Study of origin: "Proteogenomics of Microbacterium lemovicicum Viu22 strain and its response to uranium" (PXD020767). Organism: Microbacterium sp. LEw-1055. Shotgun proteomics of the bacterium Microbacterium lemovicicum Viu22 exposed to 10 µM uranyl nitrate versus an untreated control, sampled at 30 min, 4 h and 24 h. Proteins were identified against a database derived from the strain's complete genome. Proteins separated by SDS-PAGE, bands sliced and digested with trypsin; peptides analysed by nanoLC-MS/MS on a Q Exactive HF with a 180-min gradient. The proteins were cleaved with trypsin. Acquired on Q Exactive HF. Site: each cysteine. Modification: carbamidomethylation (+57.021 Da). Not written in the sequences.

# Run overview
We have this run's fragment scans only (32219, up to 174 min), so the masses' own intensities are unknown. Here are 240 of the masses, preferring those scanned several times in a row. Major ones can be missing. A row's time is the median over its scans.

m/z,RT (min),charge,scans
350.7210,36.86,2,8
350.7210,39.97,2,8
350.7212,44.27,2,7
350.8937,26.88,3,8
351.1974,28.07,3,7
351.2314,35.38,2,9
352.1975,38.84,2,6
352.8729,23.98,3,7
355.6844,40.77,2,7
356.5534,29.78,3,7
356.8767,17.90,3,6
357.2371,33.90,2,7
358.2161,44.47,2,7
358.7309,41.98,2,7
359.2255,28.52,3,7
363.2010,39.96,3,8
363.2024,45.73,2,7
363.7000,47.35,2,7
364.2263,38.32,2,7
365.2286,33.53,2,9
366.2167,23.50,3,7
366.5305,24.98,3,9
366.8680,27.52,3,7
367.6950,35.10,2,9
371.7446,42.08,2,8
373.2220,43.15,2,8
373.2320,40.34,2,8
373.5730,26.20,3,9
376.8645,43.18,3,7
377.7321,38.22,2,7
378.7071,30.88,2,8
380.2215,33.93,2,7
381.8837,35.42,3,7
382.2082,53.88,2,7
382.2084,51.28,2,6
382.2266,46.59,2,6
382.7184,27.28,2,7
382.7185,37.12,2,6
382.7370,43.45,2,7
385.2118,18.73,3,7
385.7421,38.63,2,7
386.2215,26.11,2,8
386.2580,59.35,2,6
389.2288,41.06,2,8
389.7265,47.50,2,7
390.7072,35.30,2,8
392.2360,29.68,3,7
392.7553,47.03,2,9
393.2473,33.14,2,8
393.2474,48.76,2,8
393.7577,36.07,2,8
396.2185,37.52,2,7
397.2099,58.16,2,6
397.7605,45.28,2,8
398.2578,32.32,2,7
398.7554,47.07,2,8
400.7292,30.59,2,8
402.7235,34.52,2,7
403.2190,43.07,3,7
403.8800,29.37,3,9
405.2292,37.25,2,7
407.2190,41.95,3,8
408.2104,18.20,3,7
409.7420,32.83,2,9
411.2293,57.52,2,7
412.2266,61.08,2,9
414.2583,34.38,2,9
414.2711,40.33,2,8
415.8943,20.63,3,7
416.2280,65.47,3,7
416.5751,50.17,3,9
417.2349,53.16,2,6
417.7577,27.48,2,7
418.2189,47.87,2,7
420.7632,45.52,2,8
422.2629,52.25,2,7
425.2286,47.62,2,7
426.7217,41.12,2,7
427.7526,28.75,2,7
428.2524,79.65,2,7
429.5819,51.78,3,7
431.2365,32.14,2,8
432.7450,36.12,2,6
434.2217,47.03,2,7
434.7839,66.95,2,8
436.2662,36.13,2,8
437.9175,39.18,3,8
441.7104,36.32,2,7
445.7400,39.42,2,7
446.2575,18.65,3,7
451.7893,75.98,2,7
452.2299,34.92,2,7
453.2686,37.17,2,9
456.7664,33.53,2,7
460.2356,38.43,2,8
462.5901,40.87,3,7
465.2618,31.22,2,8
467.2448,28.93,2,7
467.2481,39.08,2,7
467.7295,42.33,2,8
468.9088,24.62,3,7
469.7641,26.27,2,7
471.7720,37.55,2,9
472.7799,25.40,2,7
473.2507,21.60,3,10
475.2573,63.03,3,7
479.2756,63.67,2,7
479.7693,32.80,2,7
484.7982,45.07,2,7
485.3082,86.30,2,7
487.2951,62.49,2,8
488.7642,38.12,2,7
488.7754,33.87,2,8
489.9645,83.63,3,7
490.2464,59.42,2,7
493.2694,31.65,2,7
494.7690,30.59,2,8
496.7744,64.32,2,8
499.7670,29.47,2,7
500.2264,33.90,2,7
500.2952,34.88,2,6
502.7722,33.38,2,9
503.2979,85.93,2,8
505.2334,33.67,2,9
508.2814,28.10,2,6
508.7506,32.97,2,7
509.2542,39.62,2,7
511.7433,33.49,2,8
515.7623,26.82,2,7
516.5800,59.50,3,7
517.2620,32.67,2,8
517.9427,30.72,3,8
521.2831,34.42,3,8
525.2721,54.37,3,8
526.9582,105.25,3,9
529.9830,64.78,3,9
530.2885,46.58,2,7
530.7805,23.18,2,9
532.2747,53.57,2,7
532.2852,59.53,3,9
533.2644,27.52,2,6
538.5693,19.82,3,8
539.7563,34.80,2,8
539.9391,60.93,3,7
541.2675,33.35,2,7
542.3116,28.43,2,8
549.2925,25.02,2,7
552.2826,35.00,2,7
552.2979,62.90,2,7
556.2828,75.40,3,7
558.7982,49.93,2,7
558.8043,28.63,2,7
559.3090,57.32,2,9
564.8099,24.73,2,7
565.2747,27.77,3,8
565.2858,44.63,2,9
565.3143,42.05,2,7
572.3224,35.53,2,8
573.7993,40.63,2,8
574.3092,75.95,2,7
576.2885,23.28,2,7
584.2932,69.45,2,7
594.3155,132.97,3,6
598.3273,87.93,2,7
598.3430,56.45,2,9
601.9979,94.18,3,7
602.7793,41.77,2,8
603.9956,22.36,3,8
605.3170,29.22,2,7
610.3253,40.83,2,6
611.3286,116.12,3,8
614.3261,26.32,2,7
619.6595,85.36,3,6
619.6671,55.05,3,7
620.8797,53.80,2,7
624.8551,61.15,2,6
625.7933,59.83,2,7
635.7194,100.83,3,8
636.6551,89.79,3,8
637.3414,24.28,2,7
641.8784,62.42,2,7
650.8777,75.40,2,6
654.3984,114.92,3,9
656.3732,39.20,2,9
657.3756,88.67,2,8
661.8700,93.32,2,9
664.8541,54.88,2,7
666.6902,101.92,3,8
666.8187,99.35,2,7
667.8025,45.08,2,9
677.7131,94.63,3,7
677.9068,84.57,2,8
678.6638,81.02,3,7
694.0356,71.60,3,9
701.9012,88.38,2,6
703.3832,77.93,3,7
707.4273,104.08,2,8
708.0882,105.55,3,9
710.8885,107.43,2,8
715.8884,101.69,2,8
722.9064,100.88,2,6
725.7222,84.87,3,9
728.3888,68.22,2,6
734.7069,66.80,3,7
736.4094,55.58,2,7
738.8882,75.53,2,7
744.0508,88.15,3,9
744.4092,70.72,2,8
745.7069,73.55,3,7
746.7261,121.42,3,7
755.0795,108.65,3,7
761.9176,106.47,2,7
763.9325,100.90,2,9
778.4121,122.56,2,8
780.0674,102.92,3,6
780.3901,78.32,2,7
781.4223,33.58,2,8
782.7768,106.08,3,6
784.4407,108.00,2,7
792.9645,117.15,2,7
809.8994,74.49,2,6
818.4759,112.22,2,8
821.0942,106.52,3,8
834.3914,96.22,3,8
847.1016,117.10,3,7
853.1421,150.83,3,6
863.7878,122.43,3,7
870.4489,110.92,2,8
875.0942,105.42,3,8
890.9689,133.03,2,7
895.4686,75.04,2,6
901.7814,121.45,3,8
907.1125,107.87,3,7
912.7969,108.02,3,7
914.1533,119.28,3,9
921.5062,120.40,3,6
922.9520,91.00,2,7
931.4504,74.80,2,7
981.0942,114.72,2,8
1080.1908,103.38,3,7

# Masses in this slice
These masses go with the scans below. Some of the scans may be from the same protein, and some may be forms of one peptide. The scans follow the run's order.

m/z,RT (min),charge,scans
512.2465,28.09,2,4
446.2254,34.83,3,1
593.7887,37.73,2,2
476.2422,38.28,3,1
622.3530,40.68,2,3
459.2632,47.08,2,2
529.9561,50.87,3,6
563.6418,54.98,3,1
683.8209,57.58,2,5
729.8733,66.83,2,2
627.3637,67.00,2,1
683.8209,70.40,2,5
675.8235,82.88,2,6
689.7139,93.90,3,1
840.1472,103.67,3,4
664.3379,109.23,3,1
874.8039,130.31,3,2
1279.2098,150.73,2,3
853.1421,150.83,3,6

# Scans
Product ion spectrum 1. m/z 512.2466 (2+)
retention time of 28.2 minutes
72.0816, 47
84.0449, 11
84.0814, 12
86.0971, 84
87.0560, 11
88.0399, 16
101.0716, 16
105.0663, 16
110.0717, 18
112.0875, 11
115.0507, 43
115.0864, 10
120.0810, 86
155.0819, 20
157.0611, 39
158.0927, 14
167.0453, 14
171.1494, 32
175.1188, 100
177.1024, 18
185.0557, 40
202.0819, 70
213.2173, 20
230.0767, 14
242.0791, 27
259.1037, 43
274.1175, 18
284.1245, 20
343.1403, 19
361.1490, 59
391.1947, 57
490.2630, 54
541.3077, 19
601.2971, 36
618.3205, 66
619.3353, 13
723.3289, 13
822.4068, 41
Peptide: SNGFQVSER
Confidence: high
Next best: none
What each peak is: 175.1188 (y(1)) | 391.1947 (y(3)) | 490.2630 (y(4)) | 618.3205 (y(5)) | 822.4068 (y(7)) | 202.0819 (b(2)) | 259.1037 (b(3)) | 158.0927 (y(1)-NH3) | 601.2971 (y(5)-NH3) | 185.0557 (b(2)-NH3) | 242.0791 (b(3)-NH3) | 72.0816 (imm V) | 84.0449 (imm E-H2O) | 87.0560 (imm N) | 101.0716 (imm Q) | 112.0875 (imm R-NH3) | 120.0810 (imm F)

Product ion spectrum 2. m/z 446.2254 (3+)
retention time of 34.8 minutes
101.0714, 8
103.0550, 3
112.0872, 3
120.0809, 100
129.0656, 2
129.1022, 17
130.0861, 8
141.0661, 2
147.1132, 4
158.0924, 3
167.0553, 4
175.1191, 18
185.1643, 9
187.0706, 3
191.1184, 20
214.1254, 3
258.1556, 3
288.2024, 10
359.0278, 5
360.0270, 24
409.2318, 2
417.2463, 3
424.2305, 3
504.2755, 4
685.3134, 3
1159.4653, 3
Peptide: RTPSQDFSEIR with an M+1 precursor
Confidence: high
Next best: none
What each peak is: 175.1191 (y(1)) | 288.2024 (y(2)) | 417.2463 (y(3)) | 504.2755 (y(4)) | 258.1556 (b(2)) | 685.3134 (b(6)) | 158.0924 (y(1)-NH3) | 424.2305 (b(4)-H2O) | 101.0714 (imm Q) | 112.0872 (imm R-NH3) | 120.0809 (imm F)

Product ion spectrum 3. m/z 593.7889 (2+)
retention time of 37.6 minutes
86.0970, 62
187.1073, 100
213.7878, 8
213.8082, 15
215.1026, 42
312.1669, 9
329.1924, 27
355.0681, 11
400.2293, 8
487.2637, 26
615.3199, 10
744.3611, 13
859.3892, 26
Peptide: DVLDEQSAPGR
Confidence: high
Next best: none
What each peak is: 329.1924 (y(3)) | 400.2293 (y(4)) | 487.2637 (y(5)) | 615.3199 (y(6)) | 744.3611 (y(7)) | 859.3892 (y(8)) | 215.1026 (b(2)) | 312.1669 (y(3)-NH3) | 187.1073 (a(2)) | 86.0970 (imm L/I)

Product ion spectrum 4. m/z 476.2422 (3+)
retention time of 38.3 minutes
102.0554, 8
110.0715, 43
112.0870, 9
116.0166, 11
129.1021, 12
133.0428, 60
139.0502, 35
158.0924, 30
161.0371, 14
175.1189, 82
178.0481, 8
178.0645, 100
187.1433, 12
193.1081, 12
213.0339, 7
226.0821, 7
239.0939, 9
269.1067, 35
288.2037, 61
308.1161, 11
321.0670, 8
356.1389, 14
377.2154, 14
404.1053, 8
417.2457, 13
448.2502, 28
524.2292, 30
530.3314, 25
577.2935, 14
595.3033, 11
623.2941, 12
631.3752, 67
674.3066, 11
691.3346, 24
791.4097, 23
Peptide: HMSPAVLNEATTR
Confidence: high
Next best: none
What each peak is: 175.1189 (y(1)) | 377.2154 (y(3)) | 448.2502 (y(4)) | 577.2935 (y(5)) | 691.3346 (y(6)) | 269.1067 (b(2)) | 356.1389 (b(3)) | 524.2292 (b(5)) | 623.2941 (b(6)) | 158.0924 (y(1)-NH3) | 674.3066 (y(6)-NH3) | 595.3033 (a(6)) | 102.0554 (imm E) | 110.0715 (imm H) | 112.0870 (imm R-NH3)
Another precursor seems to contribute: CCTLELR, 2+, precursor 476.22. Ions: 288.2037 (y(2)) | 321.0670 (b(2)) | 417.2457 (y(3)) | 530.3314 (y(4)) | 631.3752 (y(5)) | 791.4097 (y(6))

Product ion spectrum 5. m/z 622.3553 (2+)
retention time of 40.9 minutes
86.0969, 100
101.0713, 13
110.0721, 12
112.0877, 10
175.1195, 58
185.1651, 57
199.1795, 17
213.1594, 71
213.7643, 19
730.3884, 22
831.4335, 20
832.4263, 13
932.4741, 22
Peptide: LVVTTGGTGVSPR
Confidence: fairly high
Next best: none
What each peak is: 175.1195 (y(1)) | 730.3884 (y(8)) | 831.4335 (y(9)) | 932.4741 (y(10)) | 213.1594 (b(2)) | 185.1651 (a(2)) | 86.0969 (imm L/I) | 112.0877 (imm R-NH3)

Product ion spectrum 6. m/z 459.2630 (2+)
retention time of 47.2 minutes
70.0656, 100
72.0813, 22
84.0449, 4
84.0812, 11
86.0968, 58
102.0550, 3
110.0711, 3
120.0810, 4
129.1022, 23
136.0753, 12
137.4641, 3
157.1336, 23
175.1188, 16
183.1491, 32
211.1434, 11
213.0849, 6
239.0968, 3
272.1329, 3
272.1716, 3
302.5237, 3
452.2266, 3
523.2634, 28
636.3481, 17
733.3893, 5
Peptide: ALPLAYNR
Confidence: high
Next best: none
What each peak is: 175.1188 (y(1)) | 452.2266 (y(3)) | 523.2634 (y(4)) | 636.3481 (y(5)) | 272.1329 (y(2)-NH3) | 157.1336 (a(2)) | 183.1491 (int(LP-CO)) | 211.1434 (int(LP)) | 70.0656 (imm P) | 86.0968 (imm L/I) | 136.0753 (imm Y)

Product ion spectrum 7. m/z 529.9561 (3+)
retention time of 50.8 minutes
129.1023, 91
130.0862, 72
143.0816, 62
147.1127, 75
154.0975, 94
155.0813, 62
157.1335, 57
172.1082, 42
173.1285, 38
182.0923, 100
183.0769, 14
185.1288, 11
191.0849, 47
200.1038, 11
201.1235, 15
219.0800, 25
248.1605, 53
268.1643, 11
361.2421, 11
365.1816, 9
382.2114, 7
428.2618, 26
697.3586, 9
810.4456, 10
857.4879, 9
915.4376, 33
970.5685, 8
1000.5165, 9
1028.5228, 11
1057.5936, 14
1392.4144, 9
Peptide: QAISMSINRPEITK
Confidence: high
Next best: none
What each peak is: 147.1127 (y(1)) | 248.1605 (y(2)) | 361.2421 (y(3)) | 857.4879 (y(7)) | 970.5685 (y(8)) | 1057.5936 (y(9)) | 200.1038 (b(2)) | 129.1023 (y(1)-H2O) | 130.0862 (y(1)-NH3) | 182.0923 (b(2)-H2O) | 183.0769 (b(2)-NH3) | 382.2114 (b(4)-H2O) | 172.1082 (a(2))

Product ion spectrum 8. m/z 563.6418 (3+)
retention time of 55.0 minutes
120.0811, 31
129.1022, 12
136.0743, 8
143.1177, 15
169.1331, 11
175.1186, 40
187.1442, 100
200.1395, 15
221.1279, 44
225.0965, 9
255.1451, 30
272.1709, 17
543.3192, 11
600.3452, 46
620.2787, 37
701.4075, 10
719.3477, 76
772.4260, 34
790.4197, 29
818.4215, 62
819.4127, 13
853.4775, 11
Peptide: NRYDAVVVATGATVPR
Confidence: high
Next best: none
What each peak is: 175.1186 (y(1)) | 272.1709 (y(2)) | 543.3192 (y(5)) | 600.3452 (y(6)) | 772.4260 (y(8)) | 620.2787 (b(5)) | 719.3477 (b(6)) | 818.4215 (b(7)) | 255.1451 (y(2)-NH3) | 853.4775 (y(9)-H2O) | 790.4197 (a(7)) | 136.0743 (imm Y)

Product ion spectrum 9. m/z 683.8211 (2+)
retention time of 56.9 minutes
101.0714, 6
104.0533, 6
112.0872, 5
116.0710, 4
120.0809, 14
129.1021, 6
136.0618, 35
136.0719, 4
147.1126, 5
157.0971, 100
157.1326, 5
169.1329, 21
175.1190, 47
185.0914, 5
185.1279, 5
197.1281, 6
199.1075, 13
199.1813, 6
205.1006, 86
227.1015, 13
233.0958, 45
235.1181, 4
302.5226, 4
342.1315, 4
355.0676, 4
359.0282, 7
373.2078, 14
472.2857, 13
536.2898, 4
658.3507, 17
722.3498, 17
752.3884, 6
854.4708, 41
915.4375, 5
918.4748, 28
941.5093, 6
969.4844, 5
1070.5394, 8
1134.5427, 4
Peptide: TMTDPVADM[Oxidation]LTR
Confidence: fairly high
Next best: none
What each peak is: 175.1190 (y(1)) | 536.2898 (y(4)) | 722.3498 (y(6)) | 918.4748 (y(8)) | 1134.5427 (y(10)) | 233.0958 (b(2)) | 472.2857 (y(4)-CH4SO) | 658.3507 (y(6)-CH4SO) | 854.4708 (y(8)-CH4SO) | 205.1006 (a(2)) | 104.0533 (imm M) | 112.0872 (imm R-NH3)

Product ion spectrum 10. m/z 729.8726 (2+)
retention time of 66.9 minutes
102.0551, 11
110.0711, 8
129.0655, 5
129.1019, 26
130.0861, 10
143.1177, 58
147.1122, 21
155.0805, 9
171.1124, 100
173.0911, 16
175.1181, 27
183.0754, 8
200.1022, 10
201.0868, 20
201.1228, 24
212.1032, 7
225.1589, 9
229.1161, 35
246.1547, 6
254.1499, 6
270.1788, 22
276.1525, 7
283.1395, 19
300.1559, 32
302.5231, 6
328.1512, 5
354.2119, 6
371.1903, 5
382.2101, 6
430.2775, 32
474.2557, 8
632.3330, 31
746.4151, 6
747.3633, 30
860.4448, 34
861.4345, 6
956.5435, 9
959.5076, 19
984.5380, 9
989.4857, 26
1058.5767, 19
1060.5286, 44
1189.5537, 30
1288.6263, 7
Peptide: VAVEAELDSDALAR
Confidence: high
Next best: none
What each peak is: 175.1181 (y(1)) | 246.1547 (y(2)) | 430.2775 (y(4)) | 632.3330 (y(6)) | 747.3633 (y(7)) | 860.4448 (y(8)) | 989.4857 (y(9)) | 1060.5286 (y(10)) | 1189.5537 (y(11)) | 1288.6263 (y(12)) | 171.1124 (b(2)) | 270.1788 (b(3)) | 143.1177 (a(2)) | 173.0911 (int(EA-CO)) | 183.0754 (int(EA-H2O)) | 201.0868 (int(EA)) | 201.1228 (int(VE-CO)) | 229.1161 (int(VE)) | 300.1559 (int(AVE)) | 371.1903 (int(AVEA)) | 102.0551 (imm E)

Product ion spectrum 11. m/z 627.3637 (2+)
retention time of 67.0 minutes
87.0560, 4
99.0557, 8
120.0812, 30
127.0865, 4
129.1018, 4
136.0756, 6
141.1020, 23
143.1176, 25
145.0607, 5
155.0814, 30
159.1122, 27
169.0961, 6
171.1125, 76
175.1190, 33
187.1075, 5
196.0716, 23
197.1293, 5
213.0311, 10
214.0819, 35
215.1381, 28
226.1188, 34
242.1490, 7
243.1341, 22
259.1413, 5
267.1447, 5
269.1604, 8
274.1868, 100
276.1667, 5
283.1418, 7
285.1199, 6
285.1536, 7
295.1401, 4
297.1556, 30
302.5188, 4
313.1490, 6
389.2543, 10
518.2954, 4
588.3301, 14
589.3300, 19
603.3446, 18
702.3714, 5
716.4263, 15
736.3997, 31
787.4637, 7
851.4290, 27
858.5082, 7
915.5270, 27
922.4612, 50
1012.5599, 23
Peptide: VAAPGAALTIDVR
Confidence: high
Next best: none
What each peak is: 175.1190 (y(1)) | 274.1868 (y(2)) | 603.3446 (y(5)) | 716.4263 (y(6)) | 787.4637 (y(7)) | 858.5082 (y(8)) | 915.5270 (y(9)) | 1012.5599 (y(10)) | 171.1125 (b(2)) | 242.1490 (b(3)) | 143.1176 (a(2)) | 226.1188 (int(APG)) | 297.1556 (int(AAPG))
Another precursor seems to contribute: GSSVADFAEITR, 2+, precursor 626.81. Ions: 145.0607 (b(2)) | 276.1667 (y(2)) | 518.2954 (y(4)) | 589.3300 (y(5)) | 736.3997 (y(6)) | 851.4290 (y(7)) | 922.4612 (y(8))

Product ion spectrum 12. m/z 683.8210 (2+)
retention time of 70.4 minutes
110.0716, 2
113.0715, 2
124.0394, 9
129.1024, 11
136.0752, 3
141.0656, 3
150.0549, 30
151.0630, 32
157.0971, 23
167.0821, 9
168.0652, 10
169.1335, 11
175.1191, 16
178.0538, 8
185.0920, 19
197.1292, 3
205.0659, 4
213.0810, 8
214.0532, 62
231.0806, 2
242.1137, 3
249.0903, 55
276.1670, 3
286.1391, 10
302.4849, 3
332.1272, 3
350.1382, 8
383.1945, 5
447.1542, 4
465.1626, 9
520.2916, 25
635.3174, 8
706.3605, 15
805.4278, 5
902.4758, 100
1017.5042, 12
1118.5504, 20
Peptide: TM[Oxidation]TDPVADMLTR
Confidence: high
Next best: none
What each peak is: 175.1191 (y(1)) | 276.1670 (y(2)) | 520.2916 (y(4)) | 635.3174 (y(5)) | 706.3605 (y(6)) | 805.4278 (y(7)) | 902.4758 (y(8)) | 1017.5042 (y(9)) | 1118.5504 (y(10)) | 249.0903 (b(2)) | 350.1382 (b(3)) | 465.1626 (b(4)) | 185.0920 (b(2)-CH4SO) | 231.0806 (b(2)-H2O) | 286.1391 (b(3)-CH4SO) | 332.1272 (b(3)-H2O) | 447.1542 (b(4)-H2O) | 169.1335 (int(PV-CO)) | 197.1292 (int(PV)) | 383.1945 (int(DPVA))

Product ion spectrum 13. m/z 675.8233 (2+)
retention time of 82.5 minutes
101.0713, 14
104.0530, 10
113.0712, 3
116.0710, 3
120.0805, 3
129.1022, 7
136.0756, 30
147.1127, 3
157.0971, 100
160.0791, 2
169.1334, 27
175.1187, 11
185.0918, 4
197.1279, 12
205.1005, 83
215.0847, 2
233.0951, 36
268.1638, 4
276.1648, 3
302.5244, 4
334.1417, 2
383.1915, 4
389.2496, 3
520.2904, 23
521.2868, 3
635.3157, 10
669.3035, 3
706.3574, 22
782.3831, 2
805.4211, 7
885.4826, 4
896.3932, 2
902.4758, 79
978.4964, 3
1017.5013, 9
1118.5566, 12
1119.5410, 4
Relative to scan 12, the neutral mass is about 16.00 Da lighter. Recurring here: that scan's y(2), y(4), y(5), y(6), y(7), y(8), y(9) and y(10). Shifted by that mass: scan 12's b(2) to 233.0951, b(3) to 334.1417.
Peptide: TMTDPVADMLTR
Confidence: high
Next best: none
What each peak is: 175.1187 (y(1)) | 276.1648 (y(2)) | 389.2496 (y(3)) | 520.2904 (y(4)) | 635.3157 (y(5)) | 706.3574 (y(6)) | 805.4211 (y(7)) | 902.4758 (y(8)) | 1017.5013 (y(9)) | 1118.5566 (y(10)) | 233.0951 (b(2)) | 334.1417 (b(3)) | 215.0847 (b(2)-H2O) | 205.1005 (a(2)) | 169.1334 (int(PV-CO)) | 197.1279 (int(PV)) | 268.1638 (int(PVA)) | 383.1915 (int(DPVA)) | 104.0530 (imm M)

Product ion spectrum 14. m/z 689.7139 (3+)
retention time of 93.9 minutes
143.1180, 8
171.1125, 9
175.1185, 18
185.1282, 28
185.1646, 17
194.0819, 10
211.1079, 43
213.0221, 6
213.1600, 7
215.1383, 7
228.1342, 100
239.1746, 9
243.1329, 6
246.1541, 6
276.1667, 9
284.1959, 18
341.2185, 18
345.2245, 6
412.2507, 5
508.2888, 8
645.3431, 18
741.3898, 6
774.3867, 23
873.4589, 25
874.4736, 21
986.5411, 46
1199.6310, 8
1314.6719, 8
Peptide: VQIAVLEDNVLVEHYVAR
Confidence: high
Next best: none
What each peak is: 175.1185 (y(1)) | 246.1541 (y(2)) | 345.2245 (y(3)) | 508.2888 (y(4)) | 645.3431 (y(5)) | 774.3867 (y(6)) | 873.4589 (y(7)) | 986.5411 (y(8)) | 1199.6310 (y(10)) | 1314.6719 (y(11)) | 228.1342 (b(2)) | 341.2185 (b(3)) | 412.2507 (b(4)) | 211.1079 (b(2)-NH3) | 143.1180 (int(AV-CO)) | 171.1125 (int(AV)) | 185.1282 (int(IA)) | 185.1646 (int(VL-CO)) | 213.1600 (int(VL)) | 215.1383 (int(LE-CO)) | 243.1329 (int(LE)) | 284.1959 (int(IAV))

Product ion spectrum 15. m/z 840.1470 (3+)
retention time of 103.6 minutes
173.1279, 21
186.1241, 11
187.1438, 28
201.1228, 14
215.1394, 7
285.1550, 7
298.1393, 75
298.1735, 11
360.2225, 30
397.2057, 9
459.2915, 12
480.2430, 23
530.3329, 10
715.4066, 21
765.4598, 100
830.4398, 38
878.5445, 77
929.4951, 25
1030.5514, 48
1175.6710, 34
Peptide: IGRLPIDIPAEVTITVDGQAVNVK
Confidence: fairly high
Next best: none
What each peak is: 360.2225 (y(3)) | 459.2915 (y(4)) | 530.3329 (y(5)) | 715.4066 (y(7)) | 830.4398 (y(8)) | 929.4951 (y(9)) | 1030.5514 (y(10)) | 765.4598 (b(7)) | 878.5445 (b(8)) | 1175.6710 (b(11)) | 173.1279 (int(VT-CO)) | 187.1438 (int(TI-CO)) | 201.1228 (int(VT)) | 215.1394 (int(TI)) | 285.1550 (int(AVN)) | 298.1393 (int(PAE)) | 397.2057 (int(DIPA))

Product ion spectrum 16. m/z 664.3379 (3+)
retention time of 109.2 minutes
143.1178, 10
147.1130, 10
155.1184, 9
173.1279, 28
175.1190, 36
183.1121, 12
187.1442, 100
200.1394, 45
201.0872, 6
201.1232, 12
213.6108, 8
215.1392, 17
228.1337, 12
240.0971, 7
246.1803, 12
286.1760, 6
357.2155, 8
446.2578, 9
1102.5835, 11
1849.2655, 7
Peptide: no peptide assigned

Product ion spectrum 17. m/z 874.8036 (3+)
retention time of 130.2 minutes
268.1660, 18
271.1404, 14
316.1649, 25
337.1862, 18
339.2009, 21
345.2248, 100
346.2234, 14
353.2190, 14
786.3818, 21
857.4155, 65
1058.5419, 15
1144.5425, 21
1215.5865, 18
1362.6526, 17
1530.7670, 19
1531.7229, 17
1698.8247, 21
Peptide: SVVALAAAAGIPAPAFASSLAYYDGLR
Confidence: fairly high
Next best: none
What each peak is: 345.2248 (y(3)) | 786.3818 (y(6)) | 857.4155 (y(7)) | 1144.5425 (y(10)) | 1215.5865 (y(11)) | 1362.6526 (y(12)) | 1530.7670 (y(14)) | 1698.8247 (y(16)) | 268.1660 (b(3)-H2O) | 339.2009 (b(4)-H2O) | 271.1404 (int(AAAG)) | 316.1649 (int(PAF)) | 337.1862 (int(PAPA))

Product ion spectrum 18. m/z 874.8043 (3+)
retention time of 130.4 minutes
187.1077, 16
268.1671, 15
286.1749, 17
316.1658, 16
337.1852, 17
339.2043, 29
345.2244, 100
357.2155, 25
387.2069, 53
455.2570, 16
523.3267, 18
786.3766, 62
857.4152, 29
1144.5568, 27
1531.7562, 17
Same precursor as scan 17 and at about the same time. The peaks in common include that scan's y(3), y(6), y(7) and y(10).
Peptide: SVVALAAAAGIPAPAFASSLAYYDGLR
Confidence: fairly high
Next best: none
What each peak is: 345.2244 (y(3)) | 786.3766 (y(6)) | 857.4152 (y(7)) | 1144.5568 (y(10)) | 187.1077 (b(2)) | 286.1749 (b(3)) | 357.2155 (b(4)) | 268.1671 (b(3)-H2O) | 339.2043 (b(4)-H2O) | 523.3267 (b(6)-H2O) | 316.1658 (int(PAF)) | 337.1852 (int(PAPA))

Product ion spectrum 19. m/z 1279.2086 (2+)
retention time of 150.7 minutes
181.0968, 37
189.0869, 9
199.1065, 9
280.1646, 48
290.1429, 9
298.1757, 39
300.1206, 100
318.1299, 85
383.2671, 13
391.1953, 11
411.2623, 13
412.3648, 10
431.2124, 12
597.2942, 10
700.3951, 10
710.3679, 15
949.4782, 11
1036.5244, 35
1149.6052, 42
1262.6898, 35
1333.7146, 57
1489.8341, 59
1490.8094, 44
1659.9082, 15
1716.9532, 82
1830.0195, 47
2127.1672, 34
Peptide: STEIPTVLGGLGVAILSTSSGLLTDR
Confidence: fairly high
Next best: none
What each peak is: 290.1429 (y(2)) | 391.1953 (y(3)) | 949.4782 (y(9)) | 1036.5244 (y(10)) | 1149.6052 (y(11)) | 1262.6898 (y(12)) | 1333.7146 (y(13)) | 1489.8341 (y(15)) | 1659.9082 (y(17)) | 1716.9532 (y(18)) | 1830.0195 (y(19)) | 2127.1672 (y(22)) | 189.0869 (b(2)) | 318.1299 (b(3)) | 431.2124 (b(4)) | 300.1206 (b(3)-H2O) | 710.3679 (b(7)-H2O) | 181.0968 (int(PT-H2O)) | 199.1065 (int(PT)) | 280.1646 (int(PTV-H2O)) | 298.1757 (int(PTV))

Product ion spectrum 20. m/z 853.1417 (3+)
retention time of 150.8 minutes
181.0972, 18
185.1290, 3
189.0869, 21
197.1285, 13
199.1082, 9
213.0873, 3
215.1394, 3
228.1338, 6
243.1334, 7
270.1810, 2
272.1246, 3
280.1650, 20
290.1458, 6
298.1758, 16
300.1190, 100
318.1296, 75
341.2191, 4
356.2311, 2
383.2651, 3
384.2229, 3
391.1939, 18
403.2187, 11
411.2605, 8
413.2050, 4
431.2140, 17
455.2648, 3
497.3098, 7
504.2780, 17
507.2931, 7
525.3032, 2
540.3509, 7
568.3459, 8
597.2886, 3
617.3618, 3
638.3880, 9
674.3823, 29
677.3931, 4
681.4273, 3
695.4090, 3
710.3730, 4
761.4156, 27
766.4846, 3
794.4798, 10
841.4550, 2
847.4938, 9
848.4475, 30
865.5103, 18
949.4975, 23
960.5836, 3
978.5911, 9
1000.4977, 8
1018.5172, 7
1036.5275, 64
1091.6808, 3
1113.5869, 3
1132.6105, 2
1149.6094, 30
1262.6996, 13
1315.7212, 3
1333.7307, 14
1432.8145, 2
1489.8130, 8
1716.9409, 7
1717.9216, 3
Same neutral mass as scan 19, at another charge and at about the same time. Shared peaks include that scan's y(3), y(9), y(10), y(11), y(12), y(13), y(15) and y(18).
Peptide: STEIPTVLGGLGVAILSTSSGLLTDR
Confidence: fairly high
Next best: none
What each peak is: 290.1458 (y(2)) | 391.1939 (y(3)) | 504.2780 (y(4)) | 617.3618 (y(5)) | 674.3823 (y(6)) | 761.4156 (y(7)) | 848.4475 (y(8)) | 949.4975 (y(9)) | 1036.5275 (y(10)) | 1149.6094 (y(11)) | 1262.6996 (y(12)) | 1333.7307 (y(13)) | 1489.8130 (y(15)) | 1716.9409 (y(18)) | 189.0869 (b(2)) | 318.1296 (b(3)) | 431.2140 (b(4)) | 1018.5172 (y(10)-H2O) | 1315.7212 (y(13)-H2O) | 300.1190 (b(3)-H2O) | 413.2050 (b(4)-H2O) | 710.3730 (b(7)-H2O) | 403.2187 (a(4)) | 181.0972 (int(PT-H2O)) | 185.1290 (int(AI)) | 197.1285 (int(LT-H2O)) | 199.1082 (int(PT)) | 215.1394 (int(LT)) | 228.1338 (int(LGG)) | 243.1334 (int(EI)) | 270.1810 (int(VLG)) | 280.1650 (int(PTV-H2O)) | 298.1758 (int(PTV)) | 341.2191 (int(LGGL)) | 411.2605 (int(IPTV)) | 525.3032 (int(PTVLGG))

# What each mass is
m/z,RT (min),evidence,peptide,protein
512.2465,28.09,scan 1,SNGFQVSER,-
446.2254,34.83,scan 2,RTPSQDFSEIR with an M+1 precursor,-
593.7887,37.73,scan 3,DVLDEQSAPGR,-
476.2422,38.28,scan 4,HMSPAVLNEATTR,-
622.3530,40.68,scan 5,LVVTTGGTGVSPR,-
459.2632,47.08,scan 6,ALPLAYNR,-
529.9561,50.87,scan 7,QAISMSINRPEITK,-
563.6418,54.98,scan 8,NRYDAVVVATGATVPR,-
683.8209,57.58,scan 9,TMTDPVADM[Oxidation]LTR,rpsH
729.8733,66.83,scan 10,VAVEAELDSDALAR,-
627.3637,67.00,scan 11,VAAPGAALTIDVR,-
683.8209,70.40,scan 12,TM[Oxidation]TDPVADMLTR,rpsH
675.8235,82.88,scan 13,TMTDPVADMLTR,rpsH
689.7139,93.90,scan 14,VQIAVLEDNVLVEHYVAR,-
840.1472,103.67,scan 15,IGRLPIDIPAEVTITVDGQAVNVK,-
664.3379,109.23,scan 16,unknown,-
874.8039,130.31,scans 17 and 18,SVVALAAAAGIPAPAFASSLAYYDGLR,-
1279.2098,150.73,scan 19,STEIPTVLGGLGVAILSTSSGLLTDR,a variant or close relative of rpsH
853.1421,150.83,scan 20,STEIPTVLGGLGVAILSTSSGLLTDR,a variant or close relative of rpsH

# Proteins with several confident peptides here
- Scans 9, 12, 13, 19 and 20: 2 peptides of Small ribosomal subunit protein uS8 (rpsH, A0A147EWJ9, Microbacterium testaceum) or of its close relatives.